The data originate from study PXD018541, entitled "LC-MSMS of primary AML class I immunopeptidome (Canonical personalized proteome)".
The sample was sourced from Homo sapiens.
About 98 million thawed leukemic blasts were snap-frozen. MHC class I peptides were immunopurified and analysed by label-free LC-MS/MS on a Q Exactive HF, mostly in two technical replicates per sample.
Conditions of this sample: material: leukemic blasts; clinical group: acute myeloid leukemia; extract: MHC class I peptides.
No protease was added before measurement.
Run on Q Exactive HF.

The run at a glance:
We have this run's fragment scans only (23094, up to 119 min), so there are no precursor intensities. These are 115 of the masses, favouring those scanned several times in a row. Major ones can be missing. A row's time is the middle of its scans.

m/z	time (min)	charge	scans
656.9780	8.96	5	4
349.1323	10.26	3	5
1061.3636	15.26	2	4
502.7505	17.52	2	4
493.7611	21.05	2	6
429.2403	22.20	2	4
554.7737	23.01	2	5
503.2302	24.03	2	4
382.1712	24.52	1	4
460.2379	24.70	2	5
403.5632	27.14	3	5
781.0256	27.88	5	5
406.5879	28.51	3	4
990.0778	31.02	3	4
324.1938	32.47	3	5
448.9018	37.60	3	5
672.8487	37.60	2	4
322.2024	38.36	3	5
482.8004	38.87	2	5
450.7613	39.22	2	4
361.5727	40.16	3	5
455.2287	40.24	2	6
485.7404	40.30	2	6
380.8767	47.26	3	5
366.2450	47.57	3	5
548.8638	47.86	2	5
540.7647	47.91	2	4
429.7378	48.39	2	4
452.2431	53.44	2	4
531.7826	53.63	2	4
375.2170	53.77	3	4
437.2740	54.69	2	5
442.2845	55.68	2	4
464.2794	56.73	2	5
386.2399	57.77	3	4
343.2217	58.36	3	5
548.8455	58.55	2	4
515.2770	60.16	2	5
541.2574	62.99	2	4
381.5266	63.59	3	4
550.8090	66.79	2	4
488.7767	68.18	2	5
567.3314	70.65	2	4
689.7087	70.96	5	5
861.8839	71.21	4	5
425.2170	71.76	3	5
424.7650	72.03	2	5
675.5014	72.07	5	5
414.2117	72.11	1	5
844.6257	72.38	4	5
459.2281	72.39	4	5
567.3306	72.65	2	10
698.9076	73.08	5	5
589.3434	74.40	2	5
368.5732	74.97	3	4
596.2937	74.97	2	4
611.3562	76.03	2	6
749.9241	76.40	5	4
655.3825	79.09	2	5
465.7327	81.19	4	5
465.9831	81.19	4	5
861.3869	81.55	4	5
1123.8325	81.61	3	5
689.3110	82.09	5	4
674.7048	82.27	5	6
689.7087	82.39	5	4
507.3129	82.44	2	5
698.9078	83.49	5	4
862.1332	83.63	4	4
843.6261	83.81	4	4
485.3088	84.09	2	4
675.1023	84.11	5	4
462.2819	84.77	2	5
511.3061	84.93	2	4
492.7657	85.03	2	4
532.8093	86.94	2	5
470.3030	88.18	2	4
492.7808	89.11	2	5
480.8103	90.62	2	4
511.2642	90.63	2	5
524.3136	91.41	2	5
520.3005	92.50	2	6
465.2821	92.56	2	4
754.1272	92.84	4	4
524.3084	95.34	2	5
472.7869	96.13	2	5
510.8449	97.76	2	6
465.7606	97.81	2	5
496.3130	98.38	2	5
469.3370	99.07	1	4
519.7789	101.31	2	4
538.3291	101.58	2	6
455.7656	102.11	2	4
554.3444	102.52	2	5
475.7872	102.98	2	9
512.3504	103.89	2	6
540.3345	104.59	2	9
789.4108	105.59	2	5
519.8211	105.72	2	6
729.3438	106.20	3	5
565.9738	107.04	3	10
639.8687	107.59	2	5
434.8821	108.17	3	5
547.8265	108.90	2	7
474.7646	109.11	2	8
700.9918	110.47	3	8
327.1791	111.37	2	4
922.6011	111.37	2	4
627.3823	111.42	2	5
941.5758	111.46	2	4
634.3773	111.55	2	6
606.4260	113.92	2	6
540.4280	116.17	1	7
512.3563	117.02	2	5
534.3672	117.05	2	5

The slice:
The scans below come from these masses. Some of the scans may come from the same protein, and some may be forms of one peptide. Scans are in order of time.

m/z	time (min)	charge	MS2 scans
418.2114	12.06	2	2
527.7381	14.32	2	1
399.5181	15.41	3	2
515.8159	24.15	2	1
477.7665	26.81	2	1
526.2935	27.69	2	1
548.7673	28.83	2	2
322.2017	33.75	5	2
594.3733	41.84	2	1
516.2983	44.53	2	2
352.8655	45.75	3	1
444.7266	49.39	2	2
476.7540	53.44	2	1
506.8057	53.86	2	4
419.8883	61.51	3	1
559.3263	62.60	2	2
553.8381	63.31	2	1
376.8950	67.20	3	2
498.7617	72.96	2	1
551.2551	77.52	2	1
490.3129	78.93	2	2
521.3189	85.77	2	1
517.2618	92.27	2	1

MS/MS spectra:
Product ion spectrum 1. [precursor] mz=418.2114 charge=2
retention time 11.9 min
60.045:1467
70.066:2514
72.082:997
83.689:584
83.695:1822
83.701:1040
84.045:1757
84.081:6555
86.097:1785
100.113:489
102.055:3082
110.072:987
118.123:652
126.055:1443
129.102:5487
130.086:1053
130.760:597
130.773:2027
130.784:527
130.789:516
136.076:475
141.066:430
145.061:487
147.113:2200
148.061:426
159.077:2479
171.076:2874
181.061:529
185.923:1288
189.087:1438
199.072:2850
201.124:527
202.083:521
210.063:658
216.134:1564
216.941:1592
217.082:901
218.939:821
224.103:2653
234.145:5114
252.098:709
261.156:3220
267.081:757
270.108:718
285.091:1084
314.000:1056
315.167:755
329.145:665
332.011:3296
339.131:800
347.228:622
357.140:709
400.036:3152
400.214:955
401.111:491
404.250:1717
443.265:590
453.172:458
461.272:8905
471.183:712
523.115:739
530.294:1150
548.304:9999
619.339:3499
Marked peaks:
147.11: y_1 +K
234.15: y_2 +S
347.23: y_3 +L
404.25: y_4 +G
461.27: y_5 +G
548.30: y_6 +S
619.34: y_7 +A
217.08: b_2 +ES
129.10: y_1-H2O
130.09: y_1-NH3
216.13: y_2-H2O
443.27: y_5-H2O
530.29: y_6-H2O
199.07: b_2-H2O
270.11: b_3-H2O
357.14: b_4-H2O
471.18: b_6-H2O
102.06: a_1
189.09: a_2
141.07: internal-SA-H2O
145.06: internal-SG
159.08: internal-SA
201.12: internal-LS
202.08: internal-SGG
315.17: internal-SGGL
60.05: Imm-S
84.05: Imm-E-H2O
84.08: Imm-K-NH3
86.10: Imm-L/I
Candidates: {"ESASGGLSK": 0.99}

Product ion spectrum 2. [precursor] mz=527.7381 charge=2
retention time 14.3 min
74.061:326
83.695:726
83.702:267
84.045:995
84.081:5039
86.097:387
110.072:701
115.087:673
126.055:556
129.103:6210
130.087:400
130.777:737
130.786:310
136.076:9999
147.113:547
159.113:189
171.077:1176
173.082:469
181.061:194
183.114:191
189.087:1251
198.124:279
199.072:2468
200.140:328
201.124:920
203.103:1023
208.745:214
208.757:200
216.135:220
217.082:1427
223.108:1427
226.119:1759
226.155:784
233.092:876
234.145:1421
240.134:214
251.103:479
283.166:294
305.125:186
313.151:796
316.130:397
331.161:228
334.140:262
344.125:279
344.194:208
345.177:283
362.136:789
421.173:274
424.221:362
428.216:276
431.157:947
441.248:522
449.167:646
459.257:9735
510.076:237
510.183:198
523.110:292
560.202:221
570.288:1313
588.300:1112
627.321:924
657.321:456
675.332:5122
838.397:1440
Marked peaks:
147.11: y_1 +K
234.15: y_2 +S
459.26: y_4 +PQ
588.30: y_5 +E
675.33: y_6 +S
838.40: y_7 +Y
217.08: b_2 +ES
129.10: y_1-H2O
130.09: y_1-NH3
216.14: y_2-H2O
344.19: y_3-H2O
345.18: y_3-NH3
441.25: y_4-H2O
570.29: y_5-H2O
657.32: y_6-H2O
199.07: b_2-H2O
362.14: b_3-H2O
449.17: b_4-H2O
189.09: a_2
198.12: internal-PQ-CO
223.11: internal-SY-CO
226.12: internal-PQ
233.09: internal-SY-H2O
251.10: internal-SY
313.15: internal-PQS
84.05: Imm-E-H2O
84.08: Imm-K-NH3
136.08: Imm-Y
Candidates: {"ESYSEPQSK": 0.99}

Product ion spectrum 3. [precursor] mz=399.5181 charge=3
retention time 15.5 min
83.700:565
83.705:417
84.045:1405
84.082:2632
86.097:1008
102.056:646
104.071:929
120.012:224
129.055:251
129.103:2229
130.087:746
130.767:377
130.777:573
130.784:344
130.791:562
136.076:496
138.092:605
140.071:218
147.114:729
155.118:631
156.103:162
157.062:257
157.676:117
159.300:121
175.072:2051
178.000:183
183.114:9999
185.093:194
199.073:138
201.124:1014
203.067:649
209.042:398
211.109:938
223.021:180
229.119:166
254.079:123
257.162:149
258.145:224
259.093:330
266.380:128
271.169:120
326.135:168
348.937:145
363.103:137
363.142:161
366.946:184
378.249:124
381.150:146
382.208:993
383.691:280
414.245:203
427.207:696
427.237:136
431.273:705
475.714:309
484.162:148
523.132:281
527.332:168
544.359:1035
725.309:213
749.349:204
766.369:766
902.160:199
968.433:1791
Marked peaks: none
Candidates: unidentified

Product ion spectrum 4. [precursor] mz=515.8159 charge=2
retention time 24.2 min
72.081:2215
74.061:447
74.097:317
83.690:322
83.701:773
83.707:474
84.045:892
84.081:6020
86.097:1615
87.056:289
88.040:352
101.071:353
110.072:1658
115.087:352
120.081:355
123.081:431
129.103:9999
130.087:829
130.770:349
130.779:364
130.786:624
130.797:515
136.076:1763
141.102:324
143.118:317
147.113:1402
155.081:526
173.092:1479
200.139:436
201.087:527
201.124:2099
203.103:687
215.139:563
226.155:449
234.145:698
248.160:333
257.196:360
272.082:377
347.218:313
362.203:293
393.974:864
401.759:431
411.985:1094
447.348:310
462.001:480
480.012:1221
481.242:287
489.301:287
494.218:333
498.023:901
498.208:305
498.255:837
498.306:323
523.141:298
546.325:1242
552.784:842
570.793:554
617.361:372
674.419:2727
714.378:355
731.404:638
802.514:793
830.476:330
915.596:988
Marked peaks:
147.11: y_1 +K
234.15: y_2 +S
362.20: y_3 +Q
546.33: y_5 +AL
674.42: y_6 +K
802.51: y_7 +K
401.76: y_7 2+
915.60: y_8 +I
129.10: y_1-H2O
130.09: y_1-NH3
88.04: a_1
201.12: a_2
84.05: Imm-Q-NH3
84.08: Imm-K-NH3
86.10: Imm-L/I
101.07: Imm-Q
Candidates: {"DIKKALQSK": 0.99}

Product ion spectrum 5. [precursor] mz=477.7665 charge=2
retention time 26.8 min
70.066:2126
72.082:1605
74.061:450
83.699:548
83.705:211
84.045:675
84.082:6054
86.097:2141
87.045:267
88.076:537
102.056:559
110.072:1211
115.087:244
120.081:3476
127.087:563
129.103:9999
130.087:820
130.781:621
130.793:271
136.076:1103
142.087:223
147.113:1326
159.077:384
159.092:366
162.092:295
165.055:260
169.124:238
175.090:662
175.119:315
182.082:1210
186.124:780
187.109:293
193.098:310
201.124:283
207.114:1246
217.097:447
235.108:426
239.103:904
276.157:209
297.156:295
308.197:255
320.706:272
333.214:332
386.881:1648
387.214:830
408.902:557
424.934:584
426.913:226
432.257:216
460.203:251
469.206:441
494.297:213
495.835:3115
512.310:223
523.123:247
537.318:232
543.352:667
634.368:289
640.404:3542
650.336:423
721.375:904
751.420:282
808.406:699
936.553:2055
Marked peaks:
182.08: y_1 +Y
239.10: y_2 +G
308.20: b_6 2+
808.41: y_8-H2O
74.06: Imm-T
84.08: Imm-K-NH3
86.10: Imm-L/I
136.08: Imm-Y
Candidates: {"KTKSGLTGY": 0.90}

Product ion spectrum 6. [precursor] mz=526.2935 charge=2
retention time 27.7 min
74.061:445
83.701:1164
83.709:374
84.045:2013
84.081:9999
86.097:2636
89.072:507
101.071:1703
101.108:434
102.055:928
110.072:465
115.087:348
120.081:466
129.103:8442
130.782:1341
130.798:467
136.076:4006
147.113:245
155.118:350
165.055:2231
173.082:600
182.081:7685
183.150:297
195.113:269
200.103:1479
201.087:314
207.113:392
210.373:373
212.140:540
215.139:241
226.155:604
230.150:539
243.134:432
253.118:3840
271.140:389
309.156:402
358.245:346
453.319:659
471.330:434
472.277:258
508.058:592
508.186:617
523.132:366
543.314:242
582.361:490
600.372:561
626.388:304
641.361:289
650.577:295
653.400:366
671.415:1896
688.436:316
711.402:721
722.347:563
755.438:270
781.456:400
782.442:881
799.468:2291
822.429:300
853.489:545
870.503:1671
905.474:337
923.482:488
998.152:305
Marked peaks:
182.08: y_1 +Y
253.12: y_2 +A
822.43: y_7
923.48: y_8 +T
230.15: b_2 +KT
358.25: b_3 +K
471.33: b_4 +L
600.37: b_5 +E
671.42: b_6 +A
799.47: b_7 +Q
870.50: b_8 +A
905.47: y_8-H2O
212.14: b_2-H2O
453.32: b_4-H2O
582.36: b_5-H2O
653.40: b_6-H2O
781.46: b_7-H2O
782.44: b_7-NH3
101.11: a_1
200.10: internal-AQ
201.09: internal-EA
215.14: internal-LE-CO
243.13: internal-LE
271.14: internal-AQA
472.28: internal-TKLE
74.06: Imm-T
84.05: Imm-E-H2O
84.08: Imm-K-NH3
86.10: Imm-L/I
101.07: Imm-Q
102.06: Imm-E
136.08: Imm-Y
Candidates: {"KTKLEAQAY": 0.99}

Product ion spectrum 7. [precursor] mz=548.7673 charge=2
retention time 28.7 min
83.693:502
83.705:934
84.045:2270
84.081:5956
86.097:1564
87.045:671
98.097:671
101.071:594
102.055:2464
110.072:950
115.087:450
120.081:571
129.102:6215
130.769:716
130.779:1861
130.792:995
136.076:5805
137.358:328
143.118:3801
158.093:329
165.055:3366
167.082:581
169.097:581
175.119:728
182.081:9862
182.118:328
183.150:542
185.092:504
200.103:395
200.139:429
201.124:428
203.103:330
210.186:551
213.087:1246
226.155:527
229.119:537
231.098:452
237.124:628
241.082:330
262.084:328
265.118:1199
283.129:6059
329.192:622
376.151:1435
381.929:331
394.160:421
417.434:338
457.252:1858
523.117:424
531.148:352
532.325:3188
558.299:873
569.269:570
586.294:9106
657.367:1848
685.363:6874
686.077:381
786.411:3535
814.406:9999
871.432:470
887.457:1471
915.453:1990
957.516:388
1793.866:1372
Marked peaks:
182.08: y_1 +Y
283.13: y_2 +T
329.19: b_3 +RTA
457.25: b_4 +Q
586.29: b_5 +E
685.36: b_6 +V
814.41: b_7 +E
915.45: b_8 +T
265.12: y_2-H2O
394.16: y_3-H2O
569.27: b_5-NH3
558.30: a_5
657.37: a_6
786.41: a_7
887.46: a_8
200.10: internal-AQ
201.12: internal-EV-CO
203.10: internal-ET-CO
213.09: internal-ET-H2O
229.12: internal-EV
231.10: internal-ET
84.05: Imm-E-H2O
101.07: Imm-Q
102.06: Imm-E
136.08: Imm-Y
Candidates: {"RTAQEVETY": 0.99}

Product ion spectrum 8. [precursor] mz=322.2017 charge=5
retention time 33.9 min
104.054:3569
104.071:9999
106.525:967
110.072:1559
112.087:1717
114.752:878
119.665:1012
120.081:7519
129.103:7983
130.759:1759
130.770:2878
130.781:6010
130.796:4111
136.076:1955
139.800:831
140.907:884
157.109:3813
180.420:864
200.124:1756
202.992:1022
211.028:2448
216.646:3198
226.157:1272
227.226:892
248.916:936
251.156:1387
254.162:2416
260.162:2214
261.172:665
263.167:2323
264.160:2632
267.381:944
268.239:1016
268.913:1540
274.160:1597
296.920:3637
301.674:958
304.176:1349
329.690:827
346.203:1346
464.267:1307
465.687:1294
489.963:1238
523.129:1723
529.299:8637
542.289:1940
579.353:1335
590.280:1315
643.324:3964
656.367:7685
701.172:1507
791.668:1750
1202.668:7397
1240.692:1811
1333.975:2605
Marked peaks: none
Candidates: unknown

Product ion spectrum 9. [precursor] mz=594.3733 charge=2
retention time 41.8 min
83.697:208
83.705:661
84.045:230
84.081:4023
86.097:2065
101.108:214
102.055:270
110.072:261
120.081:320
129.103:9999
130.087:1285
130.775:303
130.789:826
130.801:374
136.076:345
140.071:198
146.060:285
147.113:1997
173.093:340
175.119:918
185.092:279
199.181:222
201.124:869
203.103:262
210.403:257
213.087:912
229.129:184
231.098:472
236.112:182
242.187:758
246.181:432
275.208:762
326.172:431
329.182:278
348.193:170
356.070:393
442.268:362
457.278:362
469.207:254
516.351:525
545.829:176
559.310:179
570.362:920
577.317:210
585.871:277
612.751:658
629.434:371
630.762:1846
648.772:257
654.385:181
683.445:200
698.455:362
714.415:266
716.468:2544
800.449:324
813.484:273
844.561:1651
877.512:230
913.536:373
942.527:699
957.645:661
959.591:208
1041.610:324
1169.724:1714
Marked peaks:
147.11: y_1 +K
275.21: y_2 +K
516.35: y_5 +GAL
629.43: y_6 +L
716.47: y_7 +S
844.56: y_8 +K
957.65: y_9 +L
231.10: b_2 +ET
559.31: b_5 +LKS
800.45: b_8 +LGA
913.54: b_9 +L
129.10: y_1-H2O
130.09: y_1-NH3
698.46: y_7-H2O
213.09: b_2-H2O
326.17: b_3-H2O
654.39: b_6-H2O
102.06: a_1
203.10: a_2
329.18: internal-SLGA
84.05: Imm-E-H2O
84.08: Imm-K-NH3
86.10: Imm-L/I
101.11: Imm-K
Candidates: {"ETLKSLGALKK": 0.99}

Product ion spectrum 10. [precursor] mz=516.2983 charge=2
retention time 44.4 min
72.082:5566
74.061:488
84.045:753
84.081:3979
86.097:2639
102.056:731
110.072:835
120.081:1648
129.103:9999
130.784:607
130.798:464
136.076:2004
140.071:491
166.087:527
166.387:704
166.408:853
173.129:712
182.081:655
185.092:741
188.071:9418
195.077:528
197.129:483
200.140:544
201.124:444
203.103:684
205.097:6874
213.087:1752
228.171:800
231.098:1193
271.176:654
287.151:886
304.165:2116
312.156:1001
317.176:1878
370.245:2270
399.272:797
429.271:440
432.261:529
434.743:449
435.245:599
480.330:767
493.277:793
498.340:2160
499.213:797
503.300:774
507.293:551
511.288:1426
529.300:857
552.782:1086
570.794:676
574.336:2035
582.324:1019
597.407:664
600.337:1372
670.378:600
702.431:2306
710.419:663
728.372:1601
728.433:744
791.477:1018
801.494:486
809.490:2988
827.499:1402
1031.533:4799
Marked peaks:
205.10: y_1 +W
304.17: y_2 +V
432.26: y_3 +K
503.30: y_4 +A
574.34: y_5 +A
702.43: y_6 +K
801.49: y_7 +V
231.10: b_2 +ET
529.30: b_5 +VKA
600.34: b_6 +A
728.43: b_7 +K
827.50: b_8 +V
213.09: b_2-H2O
312.16: b_3-H2O
511.29: b_5-H2O
582.32: b_6-H2O
710.42: b_7-H2O
809.49: b_8-H2O
102.06: a_1
203.10: a_2
507.29: precursor-H2O 2+
271.18: internal-KAA
370.25: internal-VKAA
399.27: internal-KAAK
72.08: Imm-V
74.06: Imm-T
84.05: Imm-E-H2O
84.08: Imm-K-NH3
Candidates: {"ETVKAAKVW": 0.99}

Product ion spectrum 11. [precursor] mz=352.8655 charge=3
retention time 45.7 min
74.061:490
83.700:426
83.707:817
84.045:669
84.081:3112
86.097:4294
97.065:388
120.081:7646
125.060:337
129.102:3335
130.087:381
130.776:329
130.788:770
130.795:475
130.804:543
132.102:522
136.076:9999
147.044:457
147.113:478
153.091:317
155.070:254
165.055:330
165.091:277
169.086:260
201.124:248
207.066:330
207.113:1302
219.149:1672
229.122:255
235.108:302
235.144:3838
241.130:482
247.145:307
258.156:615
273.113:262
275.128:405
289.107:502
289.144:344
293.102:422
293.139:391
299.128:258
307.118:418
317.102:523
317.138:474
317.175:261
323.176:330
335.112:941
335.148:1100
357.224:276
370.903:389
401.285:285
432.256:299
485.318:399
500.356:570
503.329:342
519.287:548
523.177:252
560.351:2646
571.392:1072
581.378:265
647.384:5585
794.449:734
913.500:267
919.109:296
Marked peaks:
147.11: y_1 +K
74.06: y_1 2+
503.33: y_4 +SRL
560.35: y_5 +G
647.38: y_6 +S
794.45: y_7 +F
129.10: y_1-H2O
130.09: y_1-NH3
485.32: y_4-H2O
235.14: a_2
207.11: internal-FS-CO
219.15: internal-VF-CO
235.11: internal-FS
247.15: internal-VF
357.22: internal-SRL
84.08: Imm-K-NH3
86.10: Imm-L/I
120.08: Imm-F
136.08: Imm-Y
Candidates: {"YVFSGSRLK": 0.99}

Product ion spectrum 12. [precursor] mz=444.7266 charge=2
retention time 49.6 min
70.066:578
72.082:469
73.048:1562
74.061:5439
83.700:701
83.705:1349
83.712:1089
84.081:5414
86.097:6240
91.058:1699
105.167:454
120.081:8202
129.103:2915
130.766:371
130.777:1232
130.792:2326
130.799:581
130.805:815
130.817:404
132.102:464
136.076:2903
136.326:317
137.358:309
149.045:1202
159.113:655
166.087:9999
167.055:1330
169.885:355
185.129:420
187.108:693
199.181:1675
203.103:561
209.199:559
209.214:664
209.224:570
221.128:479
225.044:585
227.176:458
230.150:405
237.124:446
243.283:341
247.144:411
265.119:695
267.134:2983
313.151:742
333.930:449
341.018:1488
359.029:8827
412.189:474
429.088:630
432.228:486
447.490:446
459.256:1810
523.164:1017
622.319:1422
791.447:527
Marked peaks:
166.09: y_1 +F
267.13: y_2 +T
230.15: b_2 +KT
459.26: b_5 +GTA
622.32: b_6 +Y
412.19: y_3-H2O
221.13: b_5-H2O 2+
74.06: Imm-T
84.08: Imm-K-NH3
120.08: Imm-F
136.08: Imm-Y
Candidates: {"KTGTAYTF": 0.95}

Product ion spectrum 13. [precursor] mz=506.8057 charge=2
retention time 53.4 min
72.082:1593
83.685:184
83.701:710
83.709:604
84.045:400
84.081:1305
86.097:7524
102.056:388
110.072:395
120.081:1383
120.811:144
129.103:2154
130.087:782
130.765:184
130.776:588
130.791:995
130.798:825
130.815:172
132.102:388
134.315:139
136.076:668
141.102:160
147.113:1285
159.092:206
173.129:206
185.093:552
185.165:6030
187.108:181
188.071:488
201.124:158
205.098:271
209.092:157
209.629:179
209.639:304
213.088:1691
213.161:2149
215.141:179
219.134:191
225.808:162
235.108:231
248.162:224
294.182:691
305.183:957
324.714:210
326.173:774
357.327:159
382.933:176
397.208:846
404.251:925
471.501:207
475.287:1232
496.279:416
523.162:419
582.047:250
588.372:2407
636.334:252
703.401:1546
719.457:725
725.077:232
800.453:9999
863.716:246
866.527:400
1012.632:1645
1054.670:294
Marked peaks:
147.11: y_1 +K
248.16: y_2 +T
305.18: y_3 +G
404.25: y_4 +V
475.29: y_5 +A
588.37: y_6 +I
703.40: y_7 +D
800.45: y_8 +P
213.16: b_2 +IV
129.10: y_1-H2O
130.09: y_1-NH3
185.17: a_2
185.09: internal-PD-CO
213.09: internal-PD
326.17: internal-PDI
397.21: internal-PDIA
496.28: internal-PDIAV
72.08: Imm-V
84.08: Imm-K-NH3
86.10: Imm-L/I
Candidates: {"IVPDIAVGTK": 0.99}

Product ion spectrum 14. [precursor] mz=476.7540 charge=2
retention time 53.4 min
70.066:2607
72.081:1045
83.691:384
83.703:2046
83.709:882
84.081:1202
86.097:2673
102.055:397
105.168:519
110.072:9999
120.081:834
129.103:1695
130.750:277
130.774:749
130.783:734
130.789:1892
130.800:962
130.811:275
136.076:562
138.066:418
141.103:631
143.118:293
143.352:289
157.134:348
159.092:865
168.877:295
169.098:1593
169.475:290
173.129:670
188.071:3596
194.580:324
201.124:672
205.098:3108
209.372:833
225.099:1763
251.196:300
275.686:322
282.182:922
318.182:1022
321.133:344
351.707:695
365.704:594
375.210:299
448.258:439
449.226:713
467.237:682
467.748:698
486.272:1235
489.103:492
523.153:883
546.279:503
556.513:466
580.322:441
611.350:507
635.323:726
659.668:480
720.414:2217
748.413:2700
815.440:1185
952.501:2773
Marked peaks:
205.10: y_1 +W
318.18: y_2 +L
486.27: y_4 +PA
815.44: y_7 +SNK
225.10: b_2 +HS
467.24: b_4 +NK
635.32: b_6 +PA
748.41: b_7 +L
321.13: b_3-H2O
449.23: b_4-H2O
546.28: b_5-H2O
365.70: b_7-H2O 2+
720.41: a_7
467.75: precursor-H2O 2+
952.50: precursor
141.10: internal-PA-CO
169.10: internal-PA
282.18: internal-PAL
70.07: Imm-P
84.08: Imm-K-NH3
86.10: Imm-L/I
110.07: Imm-H
159.09: Imm-W
Candidates: {"HSNKPALW": 0.99}

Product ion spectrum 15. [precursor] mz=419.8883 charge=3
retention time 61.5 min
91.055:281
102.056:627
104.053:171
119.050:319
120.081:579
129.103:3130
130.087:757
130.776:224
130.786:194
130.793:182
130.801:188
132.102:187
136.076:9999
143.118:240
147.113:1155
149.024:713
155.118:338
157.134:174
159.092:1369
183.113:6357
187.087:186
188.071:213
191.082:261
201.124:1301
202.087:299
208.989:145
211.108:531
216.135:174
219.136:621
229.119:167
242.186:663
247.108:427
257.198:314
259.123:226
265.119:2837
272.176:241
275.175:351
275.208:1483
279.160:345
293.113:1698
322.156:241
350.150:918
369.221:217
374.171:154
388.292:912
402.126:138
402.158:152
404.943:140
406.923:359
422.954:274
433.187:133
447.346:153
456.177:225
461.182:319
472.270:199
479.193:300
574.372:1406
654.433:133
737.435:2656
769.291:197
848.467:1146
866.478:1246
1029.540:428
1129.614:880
Marked peaks:
147.11: y_1 +K
275.21: y_2 +K
388.29: y_3 +I
574.37: y_4 +W
737.44: y_5 +Y
369.22: y_5 2+
866.48: y_6 +E
1029.54: y_7 +Y
229.12: b_2 +EV
129.10: y_1-H2O
130.09: y_1-NH3
257.20: y_2-H2O
848.47: y_6-H2O
211.11: b_2-H2O
374.17: b_3-H2O
102.06: a_1
201.12: a_2
242.19: internal-IK
265.12: internal-YE-CO
293.11: internal-YE
322.16: internal-YW-CO
350.15: internal-YW
456.18: internal-YEY
461.18: internal-EYW-H2O
479.19: internal-EYW
136.08: Imm-Y
159.09: Imm-W
Candidates: {"EVYEYWIKK": 0.99}

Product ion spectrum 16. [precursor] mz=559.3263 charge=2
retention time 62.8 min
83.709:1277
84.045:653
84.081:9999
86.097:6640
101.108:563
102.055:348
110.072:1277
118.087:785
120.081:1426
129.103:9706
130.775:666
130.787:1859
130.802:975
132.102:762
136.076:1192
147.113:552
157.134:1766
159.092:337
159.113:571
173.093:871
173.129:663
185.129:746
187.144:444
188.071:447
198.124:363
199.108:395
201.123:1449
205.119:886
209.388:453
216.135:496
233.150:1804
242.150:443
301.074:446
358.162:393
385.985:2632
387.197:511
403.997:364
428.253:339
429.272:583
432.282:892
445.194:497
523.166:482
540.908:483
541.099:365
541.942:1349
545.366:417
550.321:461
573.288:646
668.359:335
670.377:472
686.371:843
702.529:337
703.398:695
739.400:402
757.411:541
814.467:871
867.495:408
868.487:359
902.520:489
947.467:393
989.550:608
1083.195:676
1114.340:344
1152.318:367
Marked peaks:
132.10: y_1 +L
233.15: y_2 +T
432.28: y_4 +KA
545.37: y_5 +L
902.52: y_8 +LED
989.55: y_9 +S
216.14: b_2 +KS
573.29: b_5 +LED
686.37: b_6 +L
814.47: b_7 +K
198.12: b_2-H2O
199.11: b_2-NH3
668.36: b_6-H2O
867.50: b_8-H2O
101.11: a_1
550.32: precursor-H2O 2+
358.16: internal-LED
428.25: internal-DLKA
445.19: internal-SLED
84.05: Imm-E-H2O
84.08: Imm-K-NH3
86.10: Imm-L/I
102.06: Imm-E
Candidates: {"KSLEDLKATL": 0.99}

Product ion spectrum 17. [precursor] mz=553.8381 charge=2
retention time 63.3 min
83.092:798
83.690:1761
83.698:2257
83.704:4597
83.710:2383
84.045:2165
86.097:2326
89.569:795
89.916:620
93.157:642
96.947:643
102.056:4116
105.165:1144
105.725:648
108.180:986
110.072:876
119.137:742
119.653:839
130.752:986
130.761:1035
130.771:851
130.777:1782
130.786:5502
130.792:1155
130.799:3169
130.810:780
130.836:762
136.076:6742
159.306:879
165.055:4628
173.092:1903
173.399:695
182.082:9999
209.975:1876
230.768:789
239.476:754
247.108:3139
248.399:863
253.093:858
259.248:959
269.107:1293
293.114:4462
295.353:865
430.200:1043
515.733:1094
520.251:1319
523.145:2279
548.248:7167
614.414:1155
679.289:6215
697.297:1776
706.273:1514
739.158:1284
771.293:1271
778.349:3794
Marked peaks: none
Candidates: unknown

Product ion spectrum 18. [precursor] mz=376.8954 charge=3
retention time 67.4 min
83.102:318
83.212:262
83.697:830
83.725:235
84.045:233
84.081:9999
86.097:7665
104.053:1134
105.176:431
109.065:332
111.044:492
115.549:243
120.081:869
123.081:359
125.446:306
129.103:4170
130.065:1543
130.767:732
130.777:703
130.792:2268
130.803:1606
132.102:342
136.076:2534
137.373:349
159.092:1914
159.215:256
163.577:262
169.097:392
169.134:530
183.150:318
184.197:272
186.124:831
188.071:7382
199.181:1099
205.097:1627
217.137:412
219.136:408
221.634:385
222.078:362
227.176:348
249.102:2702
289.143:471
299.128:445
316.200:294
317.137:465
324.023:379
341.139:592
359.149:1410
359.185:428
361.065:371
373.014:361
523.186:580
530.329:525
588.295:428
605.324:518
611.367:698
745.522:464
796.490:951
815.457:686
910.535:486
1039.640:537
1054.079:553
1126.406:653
Marked peaks: none
Candidates: unknown

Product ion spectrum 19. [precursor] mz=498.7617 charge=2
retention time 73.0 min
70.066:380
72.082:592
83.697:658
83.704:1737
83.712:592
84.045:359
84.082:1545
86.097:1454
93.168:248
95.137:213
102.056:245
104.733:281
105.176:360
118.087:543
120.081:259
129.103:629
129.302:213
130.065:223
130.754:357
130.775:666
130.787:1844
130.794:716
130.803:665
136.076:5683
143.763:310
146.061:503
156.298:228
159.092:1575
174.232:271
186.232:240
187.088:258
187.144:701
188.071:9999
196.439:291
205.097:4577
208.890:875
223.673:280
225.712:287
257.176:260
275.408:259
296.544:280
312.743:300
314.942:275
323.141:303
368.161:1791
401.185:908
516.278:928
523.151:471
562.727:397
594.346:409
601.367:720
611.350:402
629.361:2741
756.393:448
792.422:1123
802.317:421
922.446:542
Marked peaks:
205.10: y_1 +W
368.16: y_2 +Y
516.28: b_6
629.36: b_7 +L
792.42: b_8 +Y
187.09: y_1-H2O
611.35: b_7-H2O
601.37: a_7
84.08: Imm-K-NH3
86.10: Imm-L/I
136.08: Imm-Y
159.09: Imm-W
Candidates: {"KAGSTALYW": 0.80}

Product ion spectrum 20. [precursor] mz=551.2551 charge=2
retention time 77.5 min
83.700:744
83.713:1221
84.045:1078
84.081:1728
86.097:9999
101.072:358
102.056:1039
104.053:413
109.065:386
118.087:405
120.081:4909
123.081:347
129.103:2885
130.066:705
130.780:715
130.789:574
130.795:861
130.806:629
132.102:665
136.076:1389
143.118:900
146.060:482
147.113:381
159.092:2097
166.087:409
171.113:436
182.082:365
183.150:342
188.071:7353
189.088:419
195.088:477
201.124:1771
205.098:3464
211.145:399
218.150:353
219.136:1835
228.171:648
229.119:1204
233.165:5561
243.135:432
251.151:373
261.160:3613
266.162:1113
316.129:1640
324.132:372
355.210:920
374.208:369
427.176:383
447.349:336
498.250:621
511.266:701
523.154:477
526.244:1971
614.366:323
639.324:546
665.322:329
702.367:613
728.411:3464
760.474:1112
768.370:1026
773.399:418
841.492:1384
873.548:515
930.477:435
Marked peaks:
205.10: y_1 +W
427.18: b_4
526.24: b_5 +V
639.32: b_6 +L
768.37: b_7 +E
316.13: y_2-H2O
498.25: a_5
84.05: Imm-E-H2O
86.10: Imm-L/I
102.06: Imm-E
104.05: Imm-M
159.09: Imm-W
Candidates: {"MTHGVLEEW": 0.99}

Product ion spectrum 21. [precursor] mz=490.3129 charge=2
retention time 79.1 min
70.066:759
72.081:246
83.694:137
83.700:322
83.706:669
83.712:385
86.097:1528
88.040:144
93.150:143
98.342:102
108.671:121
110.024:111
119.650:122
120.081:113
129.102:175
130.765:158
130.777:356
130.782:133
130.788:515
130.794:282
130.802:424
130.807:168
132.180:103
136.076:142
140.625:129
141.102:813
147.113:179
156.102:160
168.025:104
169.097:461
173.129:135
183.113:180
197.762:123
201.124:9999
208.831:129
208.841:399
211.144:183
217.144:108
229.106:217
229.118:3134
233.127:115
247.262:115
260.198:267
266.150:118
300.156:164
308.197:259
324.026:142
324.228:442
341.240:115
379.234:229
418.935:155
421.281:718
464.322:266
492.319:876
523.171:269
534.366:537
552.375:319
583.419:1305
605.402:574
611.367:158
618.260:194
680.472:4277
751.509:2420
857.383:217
Marked peaks:
147.11: y_1 +K
260.20: y_2 +I
583.42: y_5 +PLL
680.47: y_6 +P
751.51: y_7 +A
229.12: b_2 +DI
300.16: b_3 +A
129.10: y_1-H2O
88.04: a_1
201.12: a_2
141.10: internal-AP-CO
169.10: internal-AP
211.14: internal-PL
266.15: internal-APP
308.20: internal-PPL
324.23: internal-PLL
379.23: internal-IAPP
421.28: internal-PPLL
534.37: internal-PPLLI
70.07: Imm-P
86.10: Imm-L/I
Candidates: {"DIAPPLLIK": 0.99}

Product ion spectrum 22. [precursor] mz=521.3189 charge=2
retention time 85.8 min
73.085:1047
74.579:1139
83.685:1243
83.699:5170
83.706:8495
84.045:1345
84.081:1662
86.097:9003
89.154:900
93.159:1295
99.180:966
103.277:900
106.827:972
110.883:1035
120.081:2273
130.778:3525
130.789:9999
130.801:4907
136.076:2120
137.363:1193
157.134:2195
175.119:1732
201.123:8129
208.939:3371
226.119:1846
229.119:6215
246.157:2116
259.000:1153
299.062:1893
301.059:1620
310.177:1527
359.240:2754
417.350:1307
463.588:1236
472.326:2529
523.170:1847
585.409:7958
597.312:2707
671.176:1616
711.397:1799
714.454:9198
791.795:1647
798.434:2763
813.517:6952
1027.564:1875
Marked peaks:
175.12: y_1 +R
246.16: y_2 +A
359.24: y_3 +L
472.33: y_4 +L
585.41: y_5 +L
714.45: y_6 +E
813.52: y_7 +V
229.12: b_2 +EV
310.18: b_3-H2O
201.12: a_2
84.05: Imm-E-H2O
86.10: Imm-L/I
Candidates: {"EVVELLLAR": 0.99}

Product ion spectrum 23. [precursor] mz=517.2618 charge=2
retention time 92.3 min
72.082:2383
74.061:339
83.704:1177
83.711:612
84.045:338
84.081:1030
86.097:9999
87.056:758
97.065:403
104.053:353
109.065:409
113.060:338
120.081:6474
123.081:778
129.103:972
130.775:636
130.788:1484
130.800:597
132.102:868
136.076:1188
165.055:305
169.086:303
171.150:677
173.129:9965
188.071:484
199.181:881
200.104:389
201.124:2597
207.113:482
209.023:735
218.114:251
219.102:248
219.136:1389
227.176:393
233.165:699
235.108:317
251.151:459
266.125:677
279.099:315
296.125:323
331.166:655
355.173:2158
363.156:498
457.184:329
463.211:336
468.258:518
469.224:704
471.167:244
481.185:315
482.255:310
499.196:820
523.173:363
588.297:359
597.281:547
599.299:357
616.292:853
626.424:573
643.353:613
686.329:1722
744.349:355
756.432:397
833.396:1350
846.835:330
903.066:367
Marked peaks:
218.11: y_2 +QA
355.17: y_3 +H
468.26: y_4 +L
599.30: y_5 +M
686.33: y_6 +S
833.40: y_7 +F
201.12: b_2 +SL
200.10: y_2-H2O
173.13: a_2
207.11: internal-FS-CO
235.11: internal-FS
251.15: internal-LH
266.13: internal-HQ
469.22: internal-SMLH
84.05: Imm-Q-NH3
86.10: Imm-L/I
104.05: Imm-M
120.08: Imm-F
Candidates: {"SLFSMLHQA": 0.99}

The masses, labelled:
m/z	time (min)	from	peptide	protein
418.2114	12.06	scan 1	ESASGGLSK	BCL11A
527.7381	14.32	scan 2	ESYSEPQSK	SPG11
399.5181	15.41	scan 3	not assigned	-
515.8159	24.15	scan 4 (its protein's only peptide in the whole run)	DIKKALQSK	SH3KBP1 (rests on one peptide)
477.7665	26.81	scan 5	KTKSGLTGY	SRP68
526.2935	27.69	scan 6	KTKLEAQAY	SRP68
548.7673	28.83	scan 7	RTAQEVETY	DDX5
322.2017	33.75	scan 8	not assigned	-
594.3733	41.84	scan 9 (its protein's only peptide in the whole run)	ETLKSLGALKK	TBL2 (rests on one peptide)
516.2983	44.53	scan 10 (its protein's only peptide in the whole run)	ETVKAAKVW	HAUS4 (rests on one peptide)
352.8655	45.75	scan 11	YVFSGSRLK	SND1
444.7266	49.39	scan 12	KTGTAYTF	DDX5
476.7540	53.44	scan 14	HSNKPALW	UTP6
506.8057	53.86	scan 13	IVPDIAVGTK	PTBP1
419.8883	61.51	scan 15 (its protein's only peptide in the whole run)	EVYEYWIKK	EPC1 (rests on one peptide)
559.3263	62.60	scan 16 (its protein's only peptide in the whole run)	KSLEDLKATL	CLIP2 (rests on one peptide)
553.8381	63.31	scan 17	not assigned	-
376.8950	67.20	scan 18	not assigned	-
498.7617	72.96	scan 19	KAGSTALYW (uncertain)	OSTF1, if the peptide is right
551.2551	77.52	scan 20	MTHGVLEEW	NSMCE1
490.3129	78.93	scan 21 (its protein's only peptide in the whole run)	DIAPPLLIK	PIK3R1 (rests on one peptide)
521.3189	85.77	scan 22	EVVELLLAR	ANKRD17
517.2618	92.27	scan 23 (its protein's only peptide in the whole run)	SLFSMLHQA	DYNC1H1 (rests on one peptide)

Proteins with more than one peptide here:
- Scans 5 and 6: 2 peptides of Signal recognition particle subunit SRP68 (SRP68, Q9UHB9). These scans cover residues 181-189 and 610-618 of its 627 residues.
- Scans 7 and 12: 2 peptides of Probable ATP-dependent RNA helicase DDX5 (DDX5, P17844). These scans cover residues 68-76 and 437-444 of its 614 residues.